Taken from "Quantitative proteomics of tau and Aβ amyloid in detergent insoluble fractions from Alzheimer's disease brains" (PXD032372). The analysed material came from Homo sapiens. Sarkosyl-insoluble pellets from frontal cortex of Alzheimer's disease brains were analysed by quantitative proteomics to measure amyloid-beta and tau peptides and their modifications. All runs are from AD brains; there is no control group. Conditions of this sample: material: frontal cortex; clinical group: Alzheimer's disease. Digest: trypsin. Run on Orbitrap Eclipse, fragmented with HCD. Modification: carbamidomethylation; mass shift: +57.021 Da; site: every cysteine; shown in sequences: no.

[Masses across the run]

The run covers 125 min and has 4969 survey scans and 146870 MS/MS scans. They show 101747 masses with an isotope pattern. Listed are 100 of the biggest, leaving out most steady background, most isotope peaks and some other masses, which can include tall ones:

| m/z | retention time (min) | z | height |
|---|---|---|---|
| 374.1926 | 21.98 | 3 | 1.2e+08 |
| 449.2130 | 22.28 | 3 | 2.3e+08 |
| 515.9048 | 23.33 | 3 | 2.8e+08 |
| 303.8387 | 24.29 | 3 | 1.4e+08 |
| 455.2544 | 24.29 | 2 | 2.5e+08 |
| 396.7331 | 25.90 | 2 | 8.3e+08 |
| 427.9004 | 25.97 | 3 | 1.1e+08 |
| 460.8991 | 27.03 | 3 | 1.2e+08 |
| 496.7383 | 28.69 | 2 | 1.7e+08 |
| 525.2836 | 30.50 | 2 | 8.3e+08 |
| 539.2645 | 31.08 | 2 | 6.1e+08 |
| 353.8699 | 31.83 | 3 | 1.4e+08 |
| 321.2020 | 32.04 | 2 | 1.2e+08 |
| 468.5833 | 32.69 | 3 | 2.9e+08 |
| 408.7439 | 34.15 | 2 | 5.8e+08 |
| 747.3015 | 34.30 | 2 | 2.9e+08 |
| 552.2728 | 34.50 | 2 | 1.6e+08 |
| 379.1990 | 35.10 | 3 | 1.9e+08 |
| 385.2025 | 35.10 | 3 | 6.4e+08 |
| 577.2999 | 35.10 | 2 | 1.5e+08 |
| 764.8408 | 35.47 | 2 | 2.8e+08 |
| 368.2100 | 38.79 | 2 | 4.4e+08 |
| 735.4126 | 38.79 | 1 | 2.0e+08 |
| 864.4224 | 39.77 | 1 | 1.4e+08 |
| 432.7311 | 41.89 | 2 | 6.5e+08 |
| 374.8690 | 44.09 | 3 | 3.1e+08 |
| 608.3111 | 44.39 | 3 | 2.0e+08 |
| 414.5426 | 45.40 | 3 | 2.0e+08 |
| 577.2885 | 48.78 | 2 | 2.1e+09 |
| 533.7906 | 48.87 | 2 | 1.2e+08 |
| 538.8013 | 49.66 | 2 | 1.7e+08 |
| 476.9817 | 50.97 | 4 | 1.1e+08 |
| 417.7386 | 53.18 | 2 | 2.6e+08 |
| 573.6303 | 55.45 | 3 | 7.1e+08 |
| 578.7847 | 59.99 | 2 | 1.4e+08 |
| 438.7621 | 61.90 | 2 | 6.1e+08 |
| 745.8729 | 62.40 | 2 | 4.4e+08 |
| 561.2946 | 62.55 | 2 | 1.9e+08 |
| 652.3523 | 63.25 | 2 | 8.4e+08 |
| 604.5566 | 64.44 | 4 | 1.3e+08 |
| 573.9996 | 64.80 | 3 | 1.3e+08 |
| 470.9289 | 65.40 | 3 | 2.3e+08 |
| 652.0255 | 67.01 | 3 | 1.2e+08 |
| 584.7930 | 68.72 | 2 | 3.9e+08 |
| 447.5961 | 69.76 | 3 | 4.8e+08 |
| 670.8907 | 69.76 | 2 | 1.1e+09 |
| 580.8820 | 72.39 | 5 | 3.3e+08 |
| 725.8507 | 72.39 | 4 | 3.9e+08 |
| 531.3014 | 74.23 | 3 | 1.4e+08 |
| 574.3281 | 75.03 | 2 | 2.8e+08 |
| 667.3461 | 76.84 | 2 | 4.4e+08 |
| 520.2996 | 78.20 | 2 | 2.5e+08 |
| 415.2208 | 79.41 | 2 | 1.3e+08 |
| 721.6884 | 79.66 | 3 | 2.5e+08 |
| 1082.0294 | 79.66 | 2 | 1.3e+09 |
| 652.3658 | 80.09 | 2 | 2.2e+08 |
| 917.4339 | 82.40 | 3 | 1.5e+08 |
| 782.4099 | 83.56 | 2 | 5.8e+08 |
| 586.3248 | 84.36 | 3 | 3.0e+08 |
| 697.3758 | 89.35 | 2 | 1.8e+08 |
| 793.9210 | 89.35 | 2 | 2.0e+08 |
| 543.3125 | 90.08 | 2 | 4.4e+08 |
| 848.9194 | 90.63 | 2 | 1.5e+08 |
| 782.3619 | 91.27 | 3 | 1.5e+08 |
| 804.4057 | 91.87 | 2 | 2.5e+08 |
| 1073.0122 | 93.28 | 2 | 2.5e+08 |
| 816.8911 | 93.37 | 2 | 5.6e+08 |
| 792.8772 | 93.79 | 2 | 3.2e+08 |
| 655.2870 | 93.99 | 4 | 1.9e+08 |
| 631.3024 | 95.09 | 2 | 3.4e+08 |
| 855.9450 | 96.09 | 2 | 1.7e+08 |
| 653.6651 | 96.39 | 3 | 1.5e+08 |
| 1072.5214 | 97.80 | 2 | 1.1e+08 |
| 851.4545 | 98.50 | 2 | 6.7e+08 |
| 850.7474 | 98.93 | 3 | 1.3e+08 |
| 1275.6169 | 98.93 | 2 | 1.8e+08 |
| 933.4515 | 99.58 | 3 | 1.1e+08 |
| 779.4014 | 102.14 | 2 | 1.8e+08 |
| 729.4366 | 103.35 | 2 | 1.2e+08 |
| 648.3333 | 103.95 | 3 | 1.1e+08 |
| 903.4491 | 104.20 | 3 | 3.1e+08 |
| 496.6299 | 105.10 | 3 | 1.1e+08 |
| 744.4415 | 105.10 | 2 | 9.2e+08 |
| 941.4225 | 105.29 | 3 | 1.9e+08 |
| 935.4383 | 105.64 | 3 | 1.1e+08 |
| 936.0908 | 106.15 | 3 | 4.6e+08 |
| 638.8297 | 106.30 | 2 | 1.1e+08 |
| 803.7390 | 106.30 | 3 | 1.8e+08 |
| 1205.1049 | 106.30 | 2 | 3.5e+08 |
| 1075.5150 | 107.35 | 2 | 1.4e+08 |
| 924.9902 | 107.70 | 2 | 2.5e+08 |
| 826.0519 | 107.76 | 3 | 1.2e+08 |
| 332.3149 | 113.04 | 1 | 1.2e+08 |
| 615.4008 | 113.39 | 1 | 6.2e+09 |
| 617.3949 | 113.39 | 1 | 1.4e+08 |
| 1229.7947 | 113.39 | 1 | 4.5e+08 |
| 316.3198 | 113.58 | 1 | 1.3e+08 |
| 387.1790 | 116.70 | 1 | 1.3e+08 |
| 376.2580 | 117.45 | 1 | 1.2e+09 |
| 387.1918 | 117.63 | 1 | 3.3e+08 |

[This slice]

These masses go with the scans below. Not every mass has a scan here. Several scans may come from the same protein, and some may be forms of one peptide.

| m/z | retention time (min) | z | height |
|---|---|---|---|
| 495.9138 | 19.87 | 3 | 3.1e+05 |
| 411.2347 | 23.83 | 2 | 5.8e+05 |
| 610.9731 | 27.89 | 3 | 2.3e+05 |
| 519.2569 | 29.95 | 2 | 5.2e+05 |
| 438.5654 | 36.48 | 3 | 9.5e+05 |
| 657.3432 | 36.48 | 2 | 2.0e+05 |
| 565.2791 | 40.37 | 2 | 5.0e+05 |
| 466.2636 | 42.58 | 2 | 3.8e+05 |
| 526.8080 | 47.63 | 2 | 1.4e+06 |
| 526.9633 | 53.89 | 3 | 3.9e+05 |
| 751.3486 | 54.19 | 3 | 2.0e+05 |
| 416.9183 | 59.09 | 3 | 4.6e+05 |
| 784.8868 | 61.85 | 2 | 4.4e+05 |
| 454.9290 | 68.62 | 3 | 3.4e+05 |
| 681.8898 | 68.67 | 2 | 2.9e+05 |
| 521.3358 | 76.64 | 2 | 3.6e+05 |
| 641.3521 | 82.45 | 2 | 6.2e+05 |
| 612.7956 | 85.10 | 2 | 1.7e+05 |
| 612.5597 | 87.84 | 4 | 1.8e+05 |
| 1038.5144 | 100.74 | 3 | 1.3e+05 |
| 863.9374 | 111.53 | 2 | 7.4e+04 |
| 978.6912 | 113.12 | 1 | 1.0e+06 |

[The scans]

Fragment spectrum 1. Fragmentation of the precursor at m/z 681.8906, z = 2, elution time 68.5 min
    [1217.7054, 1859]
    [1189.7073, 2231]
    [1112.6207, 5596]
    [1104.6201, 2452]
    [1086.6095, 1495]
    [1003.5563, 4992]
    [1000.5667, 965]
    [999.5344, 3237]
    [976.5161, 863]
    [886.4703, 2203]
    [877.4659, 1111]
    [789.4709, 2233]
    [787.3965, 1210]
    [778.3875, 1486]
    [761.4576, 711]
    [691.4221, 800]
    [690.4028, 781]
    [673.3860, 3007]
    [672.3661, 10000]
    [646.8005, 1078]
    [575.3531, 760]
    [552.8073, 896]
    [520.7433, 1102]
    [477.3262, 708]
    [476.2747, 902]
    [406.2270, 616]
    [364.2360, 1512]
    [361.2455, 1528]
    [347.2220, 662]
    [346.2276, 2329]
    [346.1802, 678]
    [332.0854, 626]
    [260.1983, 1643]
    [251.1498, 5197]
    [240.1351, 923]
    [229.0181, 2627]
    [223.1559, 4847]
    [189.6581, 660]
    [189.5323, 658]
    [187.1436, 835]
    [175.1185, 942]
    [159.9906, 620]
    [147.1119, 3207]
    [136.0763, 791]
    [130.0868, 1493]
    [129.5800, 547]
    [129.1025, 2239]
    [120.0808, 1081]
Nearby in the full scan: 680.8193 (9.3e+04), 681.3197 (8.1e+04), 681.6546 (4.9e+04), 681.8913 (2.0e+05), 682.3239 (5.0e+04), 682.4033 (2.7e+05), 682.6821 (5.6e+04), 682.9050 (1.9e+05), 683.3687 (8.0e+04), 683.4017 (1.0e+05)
Likeliest peptide: HLLLVDPEGTIR
Confidence: high, 99%
Competing matches: none
Annotation:
  175.1185 y1
  223.1559 a2
  251.1498 b2
  346.2276 b3-H2O
  364.2360 b3
  477.3262 b4
  672.3661 y6
  673.3860 parent-NH3^2
  691.4221 b6
  787.3965 y7
  886.4703 y8
  999.5344 y9
  1112.6207 y10

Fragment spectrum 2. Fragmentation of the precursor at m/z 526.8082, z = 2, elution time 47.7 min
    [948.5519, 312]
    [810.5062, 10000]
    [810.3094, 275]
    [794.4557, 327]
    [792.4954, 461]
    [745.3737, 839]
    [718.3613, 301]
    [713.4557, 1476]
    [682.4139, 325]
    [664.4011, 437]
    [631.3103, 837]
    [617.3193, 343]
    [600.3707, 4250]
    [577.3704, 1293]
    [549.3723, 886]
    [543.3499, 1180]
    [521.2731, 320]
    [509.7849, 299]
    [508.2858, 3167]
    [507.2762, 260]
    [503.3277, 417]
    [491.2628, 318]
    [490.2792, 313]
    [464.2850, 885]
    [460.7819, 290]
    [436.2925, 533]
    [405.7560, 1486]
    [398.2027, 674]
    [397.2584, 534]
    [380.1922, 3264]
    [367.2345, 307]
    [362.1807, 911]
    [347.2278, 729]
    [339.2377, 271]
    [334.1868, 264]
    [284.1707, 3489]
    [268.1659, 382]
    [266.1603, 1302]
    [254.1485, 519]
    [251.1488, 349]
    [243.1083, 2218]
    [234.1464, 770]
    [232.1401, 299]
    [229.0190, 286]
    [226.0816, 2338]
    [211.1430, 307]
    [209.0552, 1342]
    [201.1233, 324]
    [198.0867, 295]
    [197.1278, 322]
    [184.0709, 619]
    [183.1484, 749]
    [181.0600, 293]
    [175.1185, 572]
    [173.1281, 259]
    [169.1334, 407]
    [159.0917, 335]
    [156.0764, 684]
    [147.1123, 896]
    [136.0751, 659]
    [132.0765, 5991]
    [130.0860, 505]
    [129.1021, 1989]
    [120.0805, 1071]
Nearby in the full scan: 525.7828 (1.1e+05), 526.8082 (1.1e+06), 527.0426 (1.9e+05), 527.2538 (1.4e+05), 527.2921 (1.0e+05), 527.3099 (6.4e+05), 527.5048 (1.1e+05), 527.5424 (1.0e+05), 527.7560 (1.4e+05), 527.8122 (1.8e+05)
Likeliest peptide: NQPLGPVLSK
Confidence: high, 99%
Competing matches: none
Annotation:
  129.1021 y1-H2O
  130.0860 y1-NH3
  147.1123 y1
  226.0816 b2-NH3
  234.1464 y2
  243.1083 b2
  254.1485 int GPV
  268.1659 int PLG
  347.2278 y3
  367.2345 int LGPV
  405.7560 y8^2
  460.7819 y9-H2O^2
  464.2850 int PLGPV
  543.3499 y5
  577.3704 int PLGPVL
  600.3707 y6
  713.4557 y7
  792.4954 y8-H2O
  810.5062 y8

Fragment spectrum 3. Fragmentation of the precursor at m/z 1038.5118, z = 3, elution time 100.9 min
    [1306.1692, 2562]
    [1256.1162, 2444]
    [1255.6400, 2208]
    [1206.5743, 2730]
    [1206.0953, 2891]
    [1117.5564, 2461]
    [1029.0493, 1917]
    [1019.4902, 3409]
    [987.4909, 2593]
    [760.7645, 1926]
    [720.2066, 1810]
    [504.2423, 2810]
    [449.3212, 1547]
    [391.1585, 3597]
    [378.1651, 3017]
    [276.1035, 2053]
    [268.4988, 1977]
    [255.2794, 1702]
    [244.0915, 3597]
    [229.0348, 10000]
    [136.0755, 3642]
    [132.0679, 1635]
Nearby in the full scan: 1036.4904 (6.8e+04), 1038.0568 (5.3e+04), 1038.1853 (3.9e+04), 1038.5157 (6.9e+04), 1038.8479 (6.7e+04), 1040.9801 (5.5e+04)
Likeliest peptide: DQFLVVGAEEGIYTLN[+0.9840]LHELHEDTLEK
Confidence: low, 60%
Competing matches: something else, low, 40%
Annotation:
  136.0755 immonium Y
  244.0915 b2
  391.1585 b3
  504.2423 b4
  1206.5743 y21^2
  1256.1162 y22^2

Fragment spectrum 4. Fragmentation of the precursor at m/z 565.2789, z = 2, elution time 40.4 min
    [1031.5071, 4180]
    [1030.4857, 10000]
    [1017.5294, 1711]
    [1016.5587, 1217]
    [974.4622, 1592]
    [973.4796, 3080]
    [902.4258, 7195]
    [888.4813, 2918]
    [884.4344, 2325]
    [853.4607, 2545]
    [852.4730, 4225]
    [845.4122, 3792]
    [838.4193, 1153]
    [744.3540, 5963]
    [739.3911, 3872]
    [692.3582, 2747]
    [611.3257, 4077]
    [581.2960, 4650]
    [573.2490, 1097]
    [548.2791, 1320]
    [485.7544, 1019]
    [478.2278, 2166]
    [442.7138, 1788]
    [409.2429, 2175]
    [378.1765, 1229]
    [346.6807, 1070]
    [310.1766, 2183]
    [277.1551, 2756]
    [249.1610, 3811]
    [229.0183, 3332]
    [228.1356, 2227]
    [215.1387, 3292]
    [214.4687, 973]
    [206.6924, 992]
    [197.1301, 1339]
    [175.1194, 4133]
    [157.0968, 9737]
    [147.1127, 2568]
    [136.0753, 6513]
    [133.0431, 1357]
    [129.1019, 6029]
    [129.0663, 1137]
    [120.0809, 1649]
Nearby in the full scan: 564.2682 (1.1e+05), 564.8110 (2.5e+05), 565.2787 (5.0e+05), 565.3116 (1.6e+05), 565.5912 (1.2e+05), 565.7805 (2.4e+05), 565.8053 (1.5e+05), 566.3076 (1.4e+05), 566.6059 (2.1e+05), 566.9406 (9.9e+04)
Likeliest peptide: VGAGTYGDVYK
Confidence: high, 99%
Competing matches: none
Annotation:
  129.0663 int GA
  129.1019 a2
  136.0753 immonium Y
  147.1127 y1
  157.0968 b2
  228.1356 b3
  310.1766 y2
  409.2429 y3
  442.7138 y8-H2O^2
  478.2278 y9-H2O^2
  581.2960 y5
  744.3540 y6
  845.4122 y7
  902.4258 y8
  973.4796 y9
  1030.4857 y10

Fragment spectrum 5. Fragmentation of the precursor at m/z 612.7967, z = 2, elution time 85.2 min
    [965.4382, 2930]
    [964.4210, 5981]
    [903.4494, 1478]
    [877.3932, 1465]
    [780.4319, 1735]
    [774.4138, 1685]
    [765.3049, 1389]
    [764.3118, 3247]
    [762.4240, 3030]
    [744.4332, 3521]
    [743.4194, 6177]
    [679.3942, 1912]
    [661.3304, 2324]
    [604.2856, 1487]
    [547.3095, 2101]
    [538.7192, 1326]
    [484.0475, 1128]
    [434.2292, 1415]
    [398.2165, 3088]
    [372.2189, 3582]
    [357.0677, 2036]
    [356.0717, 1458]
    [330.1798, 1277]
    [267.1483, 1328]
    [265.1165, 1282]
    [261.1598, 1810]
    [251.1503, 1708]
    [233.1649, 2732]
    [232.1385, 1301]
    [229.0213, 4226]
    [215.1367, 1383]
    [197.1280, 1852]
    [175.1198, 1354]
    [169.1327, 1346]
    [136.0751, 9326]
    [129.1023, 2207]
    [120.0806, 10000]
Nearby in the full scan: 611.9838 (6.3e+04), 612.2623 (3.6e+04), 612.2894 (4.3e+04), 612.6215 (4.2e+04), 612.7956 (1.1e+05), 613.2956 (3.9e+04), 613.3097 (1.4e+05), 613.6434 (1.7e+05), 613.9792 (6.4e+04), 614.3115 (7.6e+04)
Likeliest peptide: LFSLCAWDGR
Confidence: high, 99%
Competing matches: none
Annotation:
  120.0806 immonium F
  175.1198 y1
  232.1385 y2
  233.1649 a2
  261.1598 b2
  330.1798 b3-H2O
  604.2856 y5
  764.3118 y6
  877.3932 y7
  964.4210 y8

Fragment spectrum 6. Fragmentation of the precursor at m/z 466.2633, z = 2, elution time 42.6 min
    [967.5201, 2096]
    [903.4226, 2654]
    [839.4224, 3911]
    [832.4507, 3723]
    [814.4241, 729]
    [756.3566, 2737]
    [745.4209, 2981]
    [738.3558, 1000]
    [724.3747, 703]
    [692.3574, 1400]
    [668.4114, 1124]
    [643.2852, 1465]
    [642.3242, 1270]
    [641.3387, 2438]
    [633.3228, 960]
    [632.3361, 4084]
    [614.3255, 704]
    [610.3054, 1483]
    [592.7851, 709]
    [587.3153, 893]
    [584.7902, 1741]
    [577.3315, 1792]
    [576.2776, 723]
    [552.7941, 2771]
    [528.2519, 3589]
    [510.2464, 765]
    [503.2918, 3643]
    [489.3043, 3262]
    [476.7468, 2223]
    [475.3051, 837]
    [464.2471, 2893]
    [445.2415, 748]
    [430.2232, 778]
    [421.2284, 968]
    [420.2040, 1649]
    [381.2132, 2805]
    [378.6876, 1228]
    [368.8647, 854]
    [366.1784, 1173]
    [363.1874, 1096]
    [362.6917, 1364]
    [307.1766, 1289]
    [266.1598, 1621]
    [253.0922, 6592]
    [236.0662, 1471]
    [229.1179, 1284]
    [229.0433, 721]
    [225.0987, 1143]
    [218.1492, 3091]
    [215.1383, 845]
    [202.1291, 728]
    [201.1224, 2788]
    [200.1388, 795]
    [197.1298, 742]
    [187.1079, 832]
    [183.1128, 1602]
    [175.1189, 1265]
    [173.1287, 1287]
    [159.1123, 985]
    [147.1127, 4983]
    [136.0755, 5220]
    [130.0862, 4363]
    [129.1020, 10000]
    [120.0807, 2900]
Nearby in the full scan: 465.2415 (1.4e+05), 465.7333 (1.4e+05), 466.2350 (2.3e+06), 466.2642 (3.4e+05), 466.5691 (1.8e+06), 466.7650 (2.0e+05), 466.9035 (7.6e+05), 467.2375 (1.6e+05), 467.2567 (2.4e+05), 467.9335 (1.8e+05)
Likeliest peptide: VSLEGGTLR
Confidence: fairly high, 90%
Competing matches: none
Annotation:
  159.1123 a2
  175.1189 y1
  187.1079 b2
  503.2918 y5
  614.3255 y6-H2O
  632.3361 y6
  745.4209 y7
  832.4507 y8
Looks chimeric with: LDHKFDLM[+15.9949]YAK/3 at m/z 466.23, with y1 147.1127, y2 218.1492, b2 229.1179, b3 366.1784, y3 381.2132, y4 528.2519, b5 641.3387, y6 756.3566, y7 903.4226

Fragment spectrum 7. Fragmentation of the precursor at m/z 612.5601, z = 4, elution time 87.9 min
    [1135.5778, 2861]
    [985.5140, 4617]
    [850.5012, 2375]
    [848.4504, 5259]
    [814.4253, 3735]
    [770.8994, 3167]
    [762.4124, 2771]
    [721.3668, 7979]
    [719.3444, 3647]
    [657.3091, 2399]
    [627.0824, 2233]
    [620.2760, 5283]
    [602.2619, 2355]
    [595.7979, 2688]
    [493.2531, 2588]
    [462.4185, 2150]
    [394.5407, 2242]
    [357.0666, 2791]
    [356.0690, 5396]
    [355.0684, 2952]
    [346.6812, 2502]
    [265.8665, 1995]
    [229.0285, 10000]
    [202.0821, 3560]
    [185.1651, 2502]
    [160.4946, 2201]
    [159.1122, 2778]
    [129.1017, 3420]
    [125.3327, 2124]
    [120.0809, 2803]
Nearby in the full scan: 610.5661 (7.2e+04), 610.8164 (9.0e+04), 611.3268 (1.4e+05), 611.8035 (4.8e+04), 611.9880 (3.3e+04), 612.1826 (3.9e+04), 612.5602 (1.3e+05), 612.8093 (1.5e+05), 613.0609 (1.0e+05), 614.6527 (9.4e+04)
Likeliest peptide: FRNDSVTSVDDLLHSLSVSGGGGK
Confidence: fairly high, 90%
Competing matches: none
Annotation:
  120.0809 immonium F
  129.1017 y1-H2O
  202.0821 int SGG
  493.2531 y11^2
  602.2619 b5-H2O
  620.2760 b5
  719.3444 b6
  721.3668 y15^2
  770.8994 y16^2
  814.4253 y17^2
  848.4504 y10
  985.5140 y11

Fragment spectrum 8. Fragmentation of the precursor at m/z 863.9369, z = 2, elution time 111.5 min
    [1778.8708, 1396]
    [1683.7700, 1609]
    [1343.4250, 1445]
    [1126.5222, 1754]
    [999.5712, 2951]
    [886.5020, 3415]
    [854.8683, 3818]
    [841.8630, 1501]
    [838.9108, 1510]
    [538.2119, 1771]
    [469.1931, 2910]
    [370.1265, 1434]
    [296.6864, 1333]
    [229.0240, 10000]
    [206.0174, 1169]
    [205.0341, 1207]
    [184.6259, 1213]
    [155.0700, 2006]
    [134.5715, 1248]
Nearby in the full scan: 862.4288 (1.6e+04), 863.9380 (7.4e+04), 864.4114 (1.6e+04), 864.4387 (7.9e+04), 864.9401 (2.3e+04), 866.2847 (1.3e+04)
Likeliest peptide: [-17.0265]-QEEVCVIDALLADIR
Confidence: fairly high, 90%
Competing matches: none
Annotation:
  370.1265 b3
  469.1931 b4
  886.5020 y8
  999.5712 y9

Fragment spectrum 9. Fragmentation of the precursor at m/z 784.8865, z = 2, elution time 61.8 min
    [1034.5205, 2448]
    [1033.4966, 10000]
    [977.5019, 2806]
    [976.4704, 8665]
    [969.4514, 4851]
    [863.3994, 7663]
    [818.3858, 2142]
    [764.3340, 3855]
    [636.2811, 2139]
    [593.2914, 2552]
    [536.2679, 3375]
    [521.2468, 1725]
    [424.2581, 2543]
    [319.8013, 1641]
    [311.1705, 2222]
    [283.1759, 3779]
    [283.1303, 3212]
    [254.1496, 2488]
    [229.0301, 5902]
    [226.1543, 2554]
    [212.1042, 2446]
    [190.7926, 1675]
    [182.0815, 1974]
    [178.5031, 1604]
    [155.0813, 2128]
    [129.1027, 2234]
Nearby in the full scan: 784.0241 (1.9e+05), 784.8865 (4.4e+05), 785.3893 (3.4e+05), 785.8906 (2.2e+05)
Likeliest peptide: GAPHASDQVLGPGVTY
Confidence: high, 99%
Competing matches: none
Annotation:
  155.0813 int GP
  182.0815 y1
  212.1042 int GPG
  254.1496 int PGV
  283.1303 y2
  311.1705 int GPGV
  521.2468 b6
  536.2679 y5
  593.2914 y6
  636.2811 b7
  764.3340 b8
  863.3994 b9
  976.4704 b10
  1033.4966 b11

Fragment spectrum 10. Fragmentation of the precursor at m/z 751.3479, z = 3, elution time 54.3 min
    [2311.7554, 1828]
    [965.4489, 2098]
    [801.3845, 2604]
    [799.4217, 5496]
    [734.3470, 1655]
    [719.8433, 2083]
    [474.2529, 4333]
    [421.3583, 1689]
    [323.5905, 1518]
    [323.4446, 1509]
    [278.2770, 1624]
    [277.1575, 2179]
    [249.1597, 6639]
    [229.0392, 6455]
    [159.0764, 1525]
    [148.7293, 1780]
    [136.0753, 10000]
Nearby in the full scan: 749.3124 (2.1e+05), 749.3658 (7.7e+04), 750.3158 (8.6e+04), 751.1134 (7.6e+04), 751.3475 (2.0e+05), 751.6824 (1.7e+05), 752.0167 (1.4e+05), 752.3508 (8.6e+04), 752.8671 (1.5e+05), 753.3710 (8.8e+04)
Likeliest peptide: YLSASEYGSSVDGHPEVPETK
Confidence: fairly high, 90%
Competing matches: none
Annotation:
  136.0753 immonium Y
  159.0764 int SA
  249.1597 a2
  277.1575 b2
  474.2529 y4
  719.8433 y14^2
  799.4217 y7
  801.3845 y15^2

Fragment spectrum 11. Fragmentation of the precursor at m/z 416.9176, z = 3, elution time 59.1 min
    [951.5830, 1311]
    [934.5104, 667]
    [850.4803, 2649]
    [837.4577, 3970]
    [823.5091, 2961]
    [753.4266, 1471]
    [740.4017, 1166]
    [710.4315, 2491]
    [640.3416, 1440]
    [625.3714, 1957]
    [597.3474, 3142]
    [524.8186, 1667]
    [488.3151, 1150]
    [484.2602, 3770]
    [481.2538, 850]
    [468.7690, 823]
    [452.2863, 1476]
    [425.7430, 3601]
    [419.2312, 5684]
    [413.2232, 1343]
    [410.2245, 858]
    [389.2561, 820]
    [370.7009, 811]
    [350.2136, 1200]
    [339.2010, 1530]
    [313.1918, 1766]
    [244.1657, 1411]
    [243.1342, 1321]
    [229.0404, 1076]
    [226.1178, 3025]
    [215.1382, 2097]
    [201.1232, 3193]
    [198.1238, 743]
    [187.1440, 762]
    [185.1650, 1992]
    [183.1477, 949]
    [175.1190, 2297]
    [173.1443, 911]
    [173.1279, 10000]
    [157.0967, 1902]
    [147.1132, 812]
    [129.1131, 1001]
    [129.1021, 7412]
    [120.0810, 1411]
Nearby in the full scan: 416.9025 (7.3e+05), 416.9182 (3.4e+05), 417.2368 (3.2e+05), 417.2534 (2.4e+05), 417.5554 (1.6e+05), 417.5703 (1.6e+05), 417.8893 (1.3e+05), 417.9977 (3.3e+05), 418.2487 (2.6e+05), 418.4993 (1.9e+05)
Likeliest peptide: ISPQLLLATHR
Confidence: high, 99%
Competing matches: none
Annotation:
  129.1131 immonium R
  173.1279 a2
  175.1190 y1
  201.1232 b2
  339.2010 int PQL
  350.2136 y9^3
  413.2232 y3
  452.2863 int PQLL
  484.2602 y4
  524.8186 y9^2
  597.3474 y5
  710.4315 y6
  823.5091 y7
  951.5830 y8

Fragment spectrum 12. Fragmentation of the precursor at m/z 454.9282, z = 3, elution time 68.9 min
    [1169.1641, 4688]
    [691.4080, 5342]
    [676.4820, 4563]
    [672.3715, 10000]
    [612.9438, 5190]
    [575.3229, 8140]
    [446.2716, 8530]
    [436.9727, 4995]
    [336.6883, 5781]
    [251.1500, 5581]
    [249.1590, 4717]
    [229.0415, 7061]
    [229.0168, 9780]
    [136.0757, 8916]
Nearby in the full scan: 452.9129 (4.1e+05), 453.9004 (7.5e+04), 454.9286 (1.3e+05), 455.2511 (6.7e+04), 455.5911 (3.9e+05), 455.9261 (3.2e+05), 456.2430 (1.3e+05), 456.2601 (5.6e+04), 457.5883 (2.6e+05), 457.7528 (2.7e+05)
The same neutral mass as scan 1, at another charge and at about the same time. Recurring here: that scan's b2, b6 and y6.
Likeliest peptide: HLLLVDPEGTIR
Confidence: fairly high, 90%
Competing matches: none
Annotation:
  251.1500 b2
  336.6883 y6^2
  446.2716 y4
  575.3229 y5
  672.3715 y6
  691.4080 b6

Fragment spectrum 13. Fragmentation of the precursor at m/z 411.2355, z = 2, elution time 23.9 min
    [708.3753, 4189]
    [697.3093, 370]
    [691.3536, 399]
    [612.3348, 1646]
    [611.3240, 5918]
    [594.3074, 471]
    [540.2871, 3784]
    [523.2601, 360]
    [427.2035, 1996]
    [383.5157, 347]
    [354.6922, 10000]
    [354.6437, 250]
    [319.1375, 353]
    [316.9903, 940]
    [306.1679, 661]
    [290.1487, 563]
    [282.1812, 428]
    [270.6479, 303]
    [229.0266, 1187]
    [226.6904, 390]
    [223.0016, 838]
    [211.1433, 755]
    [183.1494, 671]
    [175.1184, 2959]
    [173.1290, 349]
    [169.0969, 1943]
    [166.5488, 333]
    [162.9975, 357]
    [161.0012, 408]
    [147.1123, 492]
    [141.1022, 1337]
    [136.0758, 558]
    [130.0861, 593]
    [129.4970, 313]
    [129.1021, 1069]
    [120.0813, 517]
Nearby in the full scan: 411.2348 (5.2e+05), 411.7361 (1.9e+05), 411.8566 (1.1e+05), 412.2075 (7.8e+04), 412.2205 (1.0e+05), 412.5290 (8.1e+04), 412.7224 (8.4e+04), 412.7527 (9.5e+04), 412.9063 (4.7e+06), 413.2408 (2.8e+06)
Likeliest peptide: IPALHDR
Confidence: high, 99%
Competing matches: none
Annotation:
  141.1022 int PA-CO
  169.0969 int PA
  175.1184 y1
  183.1494 a2
  211.1433 b2
  270.6479 y4^2
  282.1812 b3
  290.1487 y2
  306.1679 y5^2
  354.6922 y6^2
  427.2035 y3
  523.2601 y4-NH3
  540.2871 y4
  611.3240 y5
  691.3536 y6-NH3
  708.3753 y6

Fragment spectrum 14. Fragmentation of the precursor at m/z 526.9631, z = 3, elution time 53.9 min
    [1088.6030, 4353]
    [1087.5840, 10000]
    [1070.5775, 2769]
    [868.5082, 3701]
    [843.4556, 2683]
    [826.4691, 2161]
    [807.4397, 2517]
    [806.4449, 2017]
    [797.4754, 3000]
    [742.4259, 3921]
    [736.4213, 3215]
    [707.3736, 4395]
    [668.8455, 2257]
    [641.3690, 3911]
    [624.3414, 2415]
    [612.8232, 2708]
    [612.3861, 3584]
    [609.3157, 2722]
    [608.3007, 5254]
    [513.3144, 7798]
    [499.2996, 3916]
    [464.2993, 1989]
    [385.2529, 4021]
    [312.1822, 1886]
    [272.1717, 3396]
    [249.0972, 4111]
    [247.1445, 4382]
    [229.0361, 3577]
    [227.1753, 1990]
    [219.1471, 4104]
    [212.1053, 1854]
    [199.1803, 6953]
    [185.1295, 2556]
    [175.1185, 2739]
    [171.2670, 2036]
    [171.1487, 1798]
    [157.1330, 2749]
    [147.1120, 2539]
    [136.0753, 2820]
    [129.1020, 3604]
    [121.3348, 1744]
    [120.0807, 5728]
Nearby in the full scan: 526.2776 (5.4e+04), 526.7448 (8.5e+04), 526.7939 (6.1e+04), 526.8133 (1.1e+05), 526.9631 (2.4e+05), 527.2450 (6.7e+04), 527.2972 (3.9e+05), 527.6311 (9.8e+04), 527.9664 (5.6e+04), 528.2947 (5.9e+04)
Likeliest peptide: LLQHPFTTQQLPR
Confidence: high, 99%
Competing matches: none
Annotation:
  120.0807 immonium F
  175.1185 y1
  199.1803 a2
  227.1753 b2
  272.1717 y2
  385.2529 y3
  513.3144 y4
  612.8232 y10^2
  624.3414 y5-NH3
  641.3690 y5
  736.4213 b6
  742.4259 y6
  843.4556 y7
  1070.5775 y9-NH3
  1087.5840 y9

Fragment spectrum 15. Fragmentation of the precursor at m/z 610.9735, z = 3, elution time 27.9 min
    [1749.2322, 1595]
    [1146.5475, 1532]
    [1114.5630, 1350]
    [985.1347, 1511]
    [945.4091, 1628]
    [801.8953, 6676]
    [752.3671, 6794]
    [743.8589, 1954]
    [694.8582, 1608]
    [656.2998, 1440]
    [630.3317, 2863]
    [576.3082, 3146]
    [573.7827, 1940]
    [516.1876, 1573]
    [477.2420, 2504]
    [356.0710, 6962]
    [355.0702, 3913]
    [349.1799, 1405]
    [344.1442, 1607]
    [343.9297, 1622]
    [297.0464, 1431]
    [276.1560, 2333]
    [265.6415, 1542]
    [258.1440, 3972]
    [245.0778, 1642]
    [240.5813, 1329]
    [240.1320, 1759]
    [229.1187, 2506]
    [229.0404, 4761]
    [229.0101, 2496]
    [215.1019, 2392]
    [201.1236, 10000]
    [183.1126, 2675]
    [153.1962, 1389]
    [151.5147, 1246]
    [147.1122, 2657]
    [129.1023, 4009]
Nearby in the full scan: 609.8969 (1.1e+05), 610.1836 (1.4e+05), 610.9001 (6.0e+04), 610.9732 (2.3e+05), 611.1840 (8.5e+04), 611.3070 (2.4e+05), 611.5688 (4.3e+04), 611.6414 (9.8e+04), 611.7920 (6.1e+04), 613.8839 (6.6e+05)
Likeliest peptide: EVVDELKQQNKEDEK
Confidence: high, 99%
Competing matches: none
Annotation:
  129.1023 y1-H2O
  147.1122 y1
  201.1236 a2
  215.1019 int VD
  229.1187 b2
  245.0778 int DE
  258.1440 y2-H2O
  276.1560 y2
  344.1442 int VDE
  573.7827 y9^2
  630.3317 y10^2
  694.8582 y11^2
  743.8589 y12-NH3^2
  752.3671 y12^2
  801.8953 y13^2

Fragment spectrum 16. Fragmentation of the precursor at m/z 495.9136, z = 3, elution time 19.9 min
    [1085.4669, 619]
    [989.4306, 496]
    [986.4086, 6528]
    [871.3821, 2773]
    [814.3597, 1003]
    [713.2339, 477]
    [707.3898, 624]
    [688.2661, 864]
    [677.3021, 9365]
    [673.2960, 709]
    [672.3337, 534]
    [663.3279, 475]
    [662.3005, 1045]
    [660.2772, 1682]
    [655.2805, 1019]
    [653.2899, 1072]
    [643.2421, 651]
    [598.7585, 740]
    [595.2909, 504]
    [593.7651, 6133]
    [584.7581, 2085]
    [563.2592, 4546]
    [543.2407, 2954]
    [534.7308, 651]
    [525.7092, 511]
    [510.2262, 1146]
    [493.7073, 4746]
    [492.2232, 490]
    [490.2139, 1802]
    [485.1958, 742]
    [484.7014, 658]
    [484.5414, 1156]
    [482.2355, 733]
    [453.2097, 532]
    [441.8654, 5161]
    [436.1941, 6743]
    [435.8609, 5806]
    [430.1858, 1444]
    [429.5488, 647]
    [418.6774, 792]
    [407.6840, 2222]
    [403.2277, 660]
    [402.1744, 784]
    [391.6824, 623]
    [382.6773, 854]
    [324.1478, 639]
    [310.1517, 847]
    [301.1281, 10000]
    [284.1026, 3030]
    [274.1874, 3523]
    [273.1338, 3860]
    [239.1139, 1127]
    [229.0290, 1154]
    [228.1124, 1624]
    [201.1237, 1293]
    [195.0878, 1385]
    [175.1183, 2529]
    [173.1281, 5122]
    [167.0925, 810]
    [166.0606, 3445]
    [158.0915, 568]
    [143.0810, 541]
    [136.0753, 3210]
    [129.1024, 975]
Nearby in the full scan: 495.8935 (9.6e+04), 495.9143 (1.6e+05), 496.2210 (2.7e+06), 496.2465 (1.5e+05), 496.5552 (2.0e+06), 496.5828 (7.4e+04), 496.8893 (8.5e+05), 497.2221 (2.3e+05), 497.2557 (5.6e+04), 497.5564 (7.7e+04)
Likeliest peptide: unidentified

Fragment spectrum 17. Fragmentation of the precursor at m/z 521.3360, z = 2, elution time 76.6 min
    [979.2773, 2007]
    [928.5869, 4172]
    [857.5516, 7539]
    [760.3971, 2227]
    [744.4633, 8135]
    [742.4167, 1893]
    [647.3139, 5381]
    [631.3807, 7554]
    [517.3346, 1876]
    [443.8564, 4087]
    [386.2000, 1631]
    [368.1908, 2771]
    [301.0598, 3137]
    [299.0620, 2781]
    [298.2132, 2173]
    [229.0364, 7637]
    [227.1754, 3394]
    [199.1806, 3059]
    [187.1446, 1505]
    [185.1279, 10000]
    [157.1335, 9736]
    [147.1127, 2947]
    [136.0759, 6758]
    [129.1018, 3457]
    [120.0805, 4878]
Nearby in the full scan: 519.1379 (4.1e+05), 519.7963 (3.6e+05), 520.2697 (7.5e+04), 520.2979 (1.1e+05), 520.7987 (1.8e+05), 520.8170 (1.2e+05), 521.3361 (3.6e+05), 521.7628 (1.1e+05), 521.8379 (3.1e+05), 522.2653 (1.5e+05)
Likeliest peptide: LALLNASLVK
Confidence: high, 99%
Competing matches: none
Annotation:
  129.1018 y1-H2O
  147.1127 y1
  157.1335 a2
  185.1279 b2
  199.1806 int LL-CO
  227.1754 int LL
  298.2132 b3
  517.3346 y5
  631.3807 y6
  744.4633 y7
  857.5516 y8
  928.5869 y9

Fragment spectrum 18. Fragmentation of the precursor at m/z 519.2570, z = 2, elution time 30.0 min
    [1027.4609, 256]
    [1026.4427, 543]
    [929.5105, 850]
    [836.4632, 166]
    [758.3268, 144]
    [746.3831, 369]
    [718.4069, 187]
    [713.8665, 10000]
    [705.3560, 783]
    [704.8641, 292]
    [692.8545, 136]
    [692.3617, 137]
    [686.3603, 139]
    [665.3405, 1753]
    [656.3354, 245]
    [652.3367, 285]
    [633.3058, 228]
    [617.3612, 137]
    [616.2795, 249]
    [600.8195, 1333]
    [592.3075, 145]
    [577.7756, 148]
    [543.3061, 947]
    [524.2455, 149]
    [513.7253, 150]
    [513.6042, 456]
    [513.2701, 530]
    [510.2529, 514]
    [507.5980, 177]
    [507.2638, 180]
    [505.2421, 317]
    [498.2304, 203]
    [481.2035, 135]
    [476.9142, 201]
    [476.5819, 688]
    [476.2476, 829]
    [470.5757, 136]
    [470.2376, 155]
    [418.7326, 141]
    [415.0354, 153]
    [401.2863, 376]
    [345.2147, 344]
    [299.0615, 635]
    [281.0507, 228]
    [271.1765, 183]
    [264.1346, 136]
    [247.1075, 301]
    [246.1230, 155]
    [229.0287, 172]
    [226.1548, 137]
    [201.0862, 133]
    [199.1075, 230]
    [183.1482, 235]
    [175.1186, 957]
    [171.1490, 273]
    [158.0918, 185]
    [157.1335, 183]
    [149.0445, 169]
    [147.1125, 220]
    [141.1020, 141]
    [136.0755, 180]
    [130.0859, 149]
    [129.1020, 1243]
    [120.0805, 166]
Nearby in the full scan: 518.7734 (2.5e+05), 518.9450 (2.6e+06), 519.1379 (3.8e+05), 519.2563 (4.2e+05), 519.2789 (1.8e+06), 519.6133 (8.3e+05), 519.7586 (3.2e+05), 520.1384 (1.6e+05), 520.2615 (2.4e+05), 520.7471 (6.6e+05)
Likeliest peptide: QYLQCPTK
Confidence: fairly high, 90%
Competing matches: none
Annotation:
  129.1020 y1-H2O
  130.0859 y1-NH3
  136.0755 immonium Y
  147.1125 y1
  264.1346 a2
  345.2147 y3
  505.2421 y4
  510.2529 parent-H2O^2
  616.2795 y5-NH3
  633.3058 y5
  746.3831 y6

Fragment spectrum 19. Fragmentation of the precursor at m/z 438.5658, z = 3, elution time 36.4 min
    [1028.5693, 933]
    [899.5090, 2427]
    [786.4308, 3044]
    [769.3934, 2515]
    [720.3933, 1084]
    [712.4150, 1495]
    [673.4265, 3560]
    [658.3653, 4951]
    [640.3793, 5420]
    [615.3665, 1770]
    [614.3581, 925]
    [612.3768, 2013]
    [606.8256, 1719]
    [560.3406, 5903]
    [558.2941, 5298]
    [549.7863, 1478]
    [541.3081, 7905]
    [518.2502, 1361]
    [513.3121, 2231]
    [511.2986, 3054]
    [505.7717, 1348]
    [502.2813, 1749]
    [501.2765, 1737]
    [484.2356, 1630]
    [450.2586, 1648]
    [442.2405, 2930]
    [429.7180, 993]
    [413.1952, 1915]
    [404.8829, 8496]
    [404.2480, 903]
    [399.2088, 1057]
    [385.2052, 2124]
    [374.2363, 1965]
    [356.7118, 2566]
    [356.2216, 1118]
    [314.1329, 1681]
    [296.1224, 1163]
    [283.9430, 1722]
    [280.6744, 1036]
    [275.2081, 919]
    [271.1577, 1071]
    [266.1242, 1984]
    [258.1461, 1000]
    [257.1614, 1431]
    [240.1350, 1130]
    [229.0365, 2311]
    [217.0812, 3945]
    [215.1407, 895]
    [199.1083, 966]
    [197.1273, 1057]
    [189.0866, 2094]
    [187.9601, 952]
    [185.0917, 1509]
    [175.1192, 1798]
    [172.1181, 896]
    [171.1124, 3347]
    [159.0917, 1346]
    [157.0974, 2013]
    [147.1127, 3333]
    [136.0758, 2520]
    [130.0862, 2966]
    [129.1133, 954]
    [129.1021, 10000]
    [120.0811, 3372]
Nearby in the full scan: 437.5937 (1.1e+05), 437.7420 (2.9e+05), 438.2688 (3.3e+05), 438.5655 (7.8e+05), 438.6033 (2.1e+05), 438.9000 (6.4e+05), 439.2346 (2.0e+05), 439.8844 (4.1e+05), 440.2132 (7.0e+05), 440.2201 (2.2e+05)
Likeliest peptide: TPSEIQFHQVK
Confidence: high, 99%
Competing matches: none
Annotation:
  120.0811 immonium F
  129.1021 y1-H2O
  130.0862 y1-NH3
  147.1127 y1
  171.1124 a2
  172.1181 a2 M+1
  199.1083 b2
  258.1461 a3
  296.1224 int PSE-H2O
  314.1329 int PSE
  374.2363 y3
  385.2052 y6-NH3^2
  404.8829 y10^3
  413.1952 int QFH
  450.2586 y7^2
  505.7717 y8-H2O^2
  511.2986 y4
  549.7863 y9-NH3^2
  558.2941 y9^2
  606.8256 y10^2
  658.3653 y5
  769.3934 y6-NH3
  786.4308 y6
  899.5090 y7
  1028.5693 y8

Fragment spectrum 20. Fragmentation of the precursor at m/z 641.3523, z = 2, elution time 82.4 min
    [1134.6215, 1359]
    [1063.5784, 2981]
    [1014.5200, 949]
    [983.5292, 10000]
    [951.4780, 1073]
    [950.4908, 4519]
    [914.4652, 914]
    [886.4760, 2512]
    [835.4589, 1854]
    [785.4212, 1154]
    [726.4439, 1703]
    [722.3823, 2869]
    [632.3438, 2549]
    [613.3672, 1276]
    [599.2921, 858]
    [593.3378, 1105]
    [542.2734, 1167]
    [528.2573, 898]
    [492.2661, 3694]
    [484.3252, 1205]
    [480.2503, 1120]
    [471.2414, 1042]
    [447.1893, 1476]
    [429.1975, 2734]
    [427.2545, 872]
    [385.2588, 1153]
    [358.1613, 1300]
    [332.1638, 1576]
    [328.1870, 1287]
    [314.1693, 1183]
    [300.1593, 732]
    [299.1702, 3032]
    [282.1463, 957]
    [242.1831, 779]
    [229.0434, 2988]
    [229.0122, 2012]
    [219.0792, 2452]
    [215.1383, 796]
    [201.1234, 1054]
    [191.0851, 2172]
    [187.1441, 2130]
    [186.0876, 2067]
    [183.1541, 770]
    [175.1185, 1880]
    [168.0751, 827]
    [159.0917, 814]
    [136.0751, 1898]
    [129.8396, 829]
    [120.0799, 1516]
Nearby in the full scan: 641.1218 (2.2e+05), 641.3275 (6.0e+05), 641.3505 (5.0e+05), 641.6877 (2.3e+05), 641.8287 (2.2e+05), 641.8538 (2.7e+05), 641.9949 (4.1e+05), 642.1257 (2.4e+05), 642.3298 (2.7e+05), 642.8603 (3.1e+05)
Likeliest peptide: QGLPCLEVPLR
Confidence: high, 99%
Competing matches: none
Annotation:
  168.0751 b2-H2O
  175.1185 y1
  186.0876 b2
  282.1463 b3-NH3
  299.1702 b3
  385.2588 y3
  484.3252 y4
  492.2661 y8^2
  613.3672 y5
  632.3438 parent-H2O^2
  726.4439 y6
  886.4760 y7
  983.5292 y8
Looks chimeric with: M[+15.9949]ALDIEIAAYR/2 at m/z 641.33, with b2 219.0792, b3 332.1638, b4 447.1893, y5 593.3378, y6 722.3823, y7 835.4589, y8 950.4908, y9 1063.5784

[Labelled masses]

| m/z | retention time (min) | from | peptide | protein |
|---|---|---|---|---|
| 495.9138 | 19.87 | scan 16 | unassigned | - |
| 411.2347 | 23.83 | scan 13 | IPALHDR | SHC3 |
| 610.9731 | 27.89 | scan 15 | EVVDELKQQNKEDEK | EPM2AIP1 |
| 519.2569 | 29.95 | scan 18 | QYLQCPTK | SHC3 |
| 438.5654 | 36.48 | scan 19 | TPSEIQFHQVK | MAP4K2 |
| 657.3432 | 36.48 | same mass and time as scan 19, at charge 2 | TPSEIQFHQVK | MAP4K2 |
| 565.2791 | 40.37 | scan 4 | VGAGTYGDVYK | MAP4K2 |
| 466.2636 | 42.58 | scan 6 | VSLEGGTLR | CNNM1 |
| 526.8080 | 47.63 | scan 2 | NQPLGPVLSK | SHC3 |
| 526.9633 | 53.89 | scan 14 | LLQHPFTTQQLPR | MAP4K2 |
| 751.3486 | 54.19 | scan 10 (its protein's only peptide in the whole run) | YLSASEYGSSVDGHPEVPETK | AFAP1L2 (rests on one peptide) |
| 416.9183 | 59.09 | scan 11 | ISPQLLLATHR | CNNM1 |
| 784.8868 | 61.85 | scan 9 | GAPHASDQVLGPGVTY | SHC3 |
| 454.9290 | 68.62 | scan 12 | HLLLVDPEGTIR | SHC3 |
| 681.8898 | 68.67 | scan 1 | HLLLVDPEGTIR | SHC3 |
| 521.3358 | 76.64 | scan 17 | LALLNASLVK | BAIAP3 |
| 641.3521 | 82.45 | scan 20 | QGLPCLEVPLR | BAIAP3 |
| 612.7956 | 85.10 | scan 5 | LFSLCAWDGR | CNNM1 |
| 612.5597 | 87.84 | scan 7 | FRNDSVTSVDDLLHSLSVSGGGGK | SHC3 |
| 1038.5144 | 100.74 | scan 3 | DQFLVVGAEEGIYTLN[+0.9840]LHELHEDTLEK (uncertain) | MAP4K2, if the peptide is right |
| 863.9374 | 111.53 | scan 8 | [-17.0265]-QEEVCVIDALLADIR | INF2 |
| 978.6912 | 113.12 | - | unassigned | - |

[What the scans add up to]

- Scans 1, 2, 7, 9, 12, 13 and 18: 6 peptides of SHC-transforming protein 3 (SHC3, Q92529). These scans cover residues 10-33, 140-155, 307-321, 462-471 and 543-554 of its 594 residues.
- Scans 4, 14 and 19: 3 peptides of Mitogen-activated protein kinase kinase kinase kinase 2 (MAP4K2, Q12851). These scans cover residues 22-32, 267-279 and 326-336 of its 820 residues. Scan 3 may belong here too.
- Scans 5, 6 and 11: 3 peptides of Metal transporter CNNM1 (CNNM1, Q9NRU3). These scans cover residues 55-63, 183-192 and 605-615 of its 951 residues.
- Scans 17 and 20: 2 peptides of BAI1-associated protein 3 (BAIAP3, O94812). These scans cover residues 102-112 and 902-911 of its 1187 residues.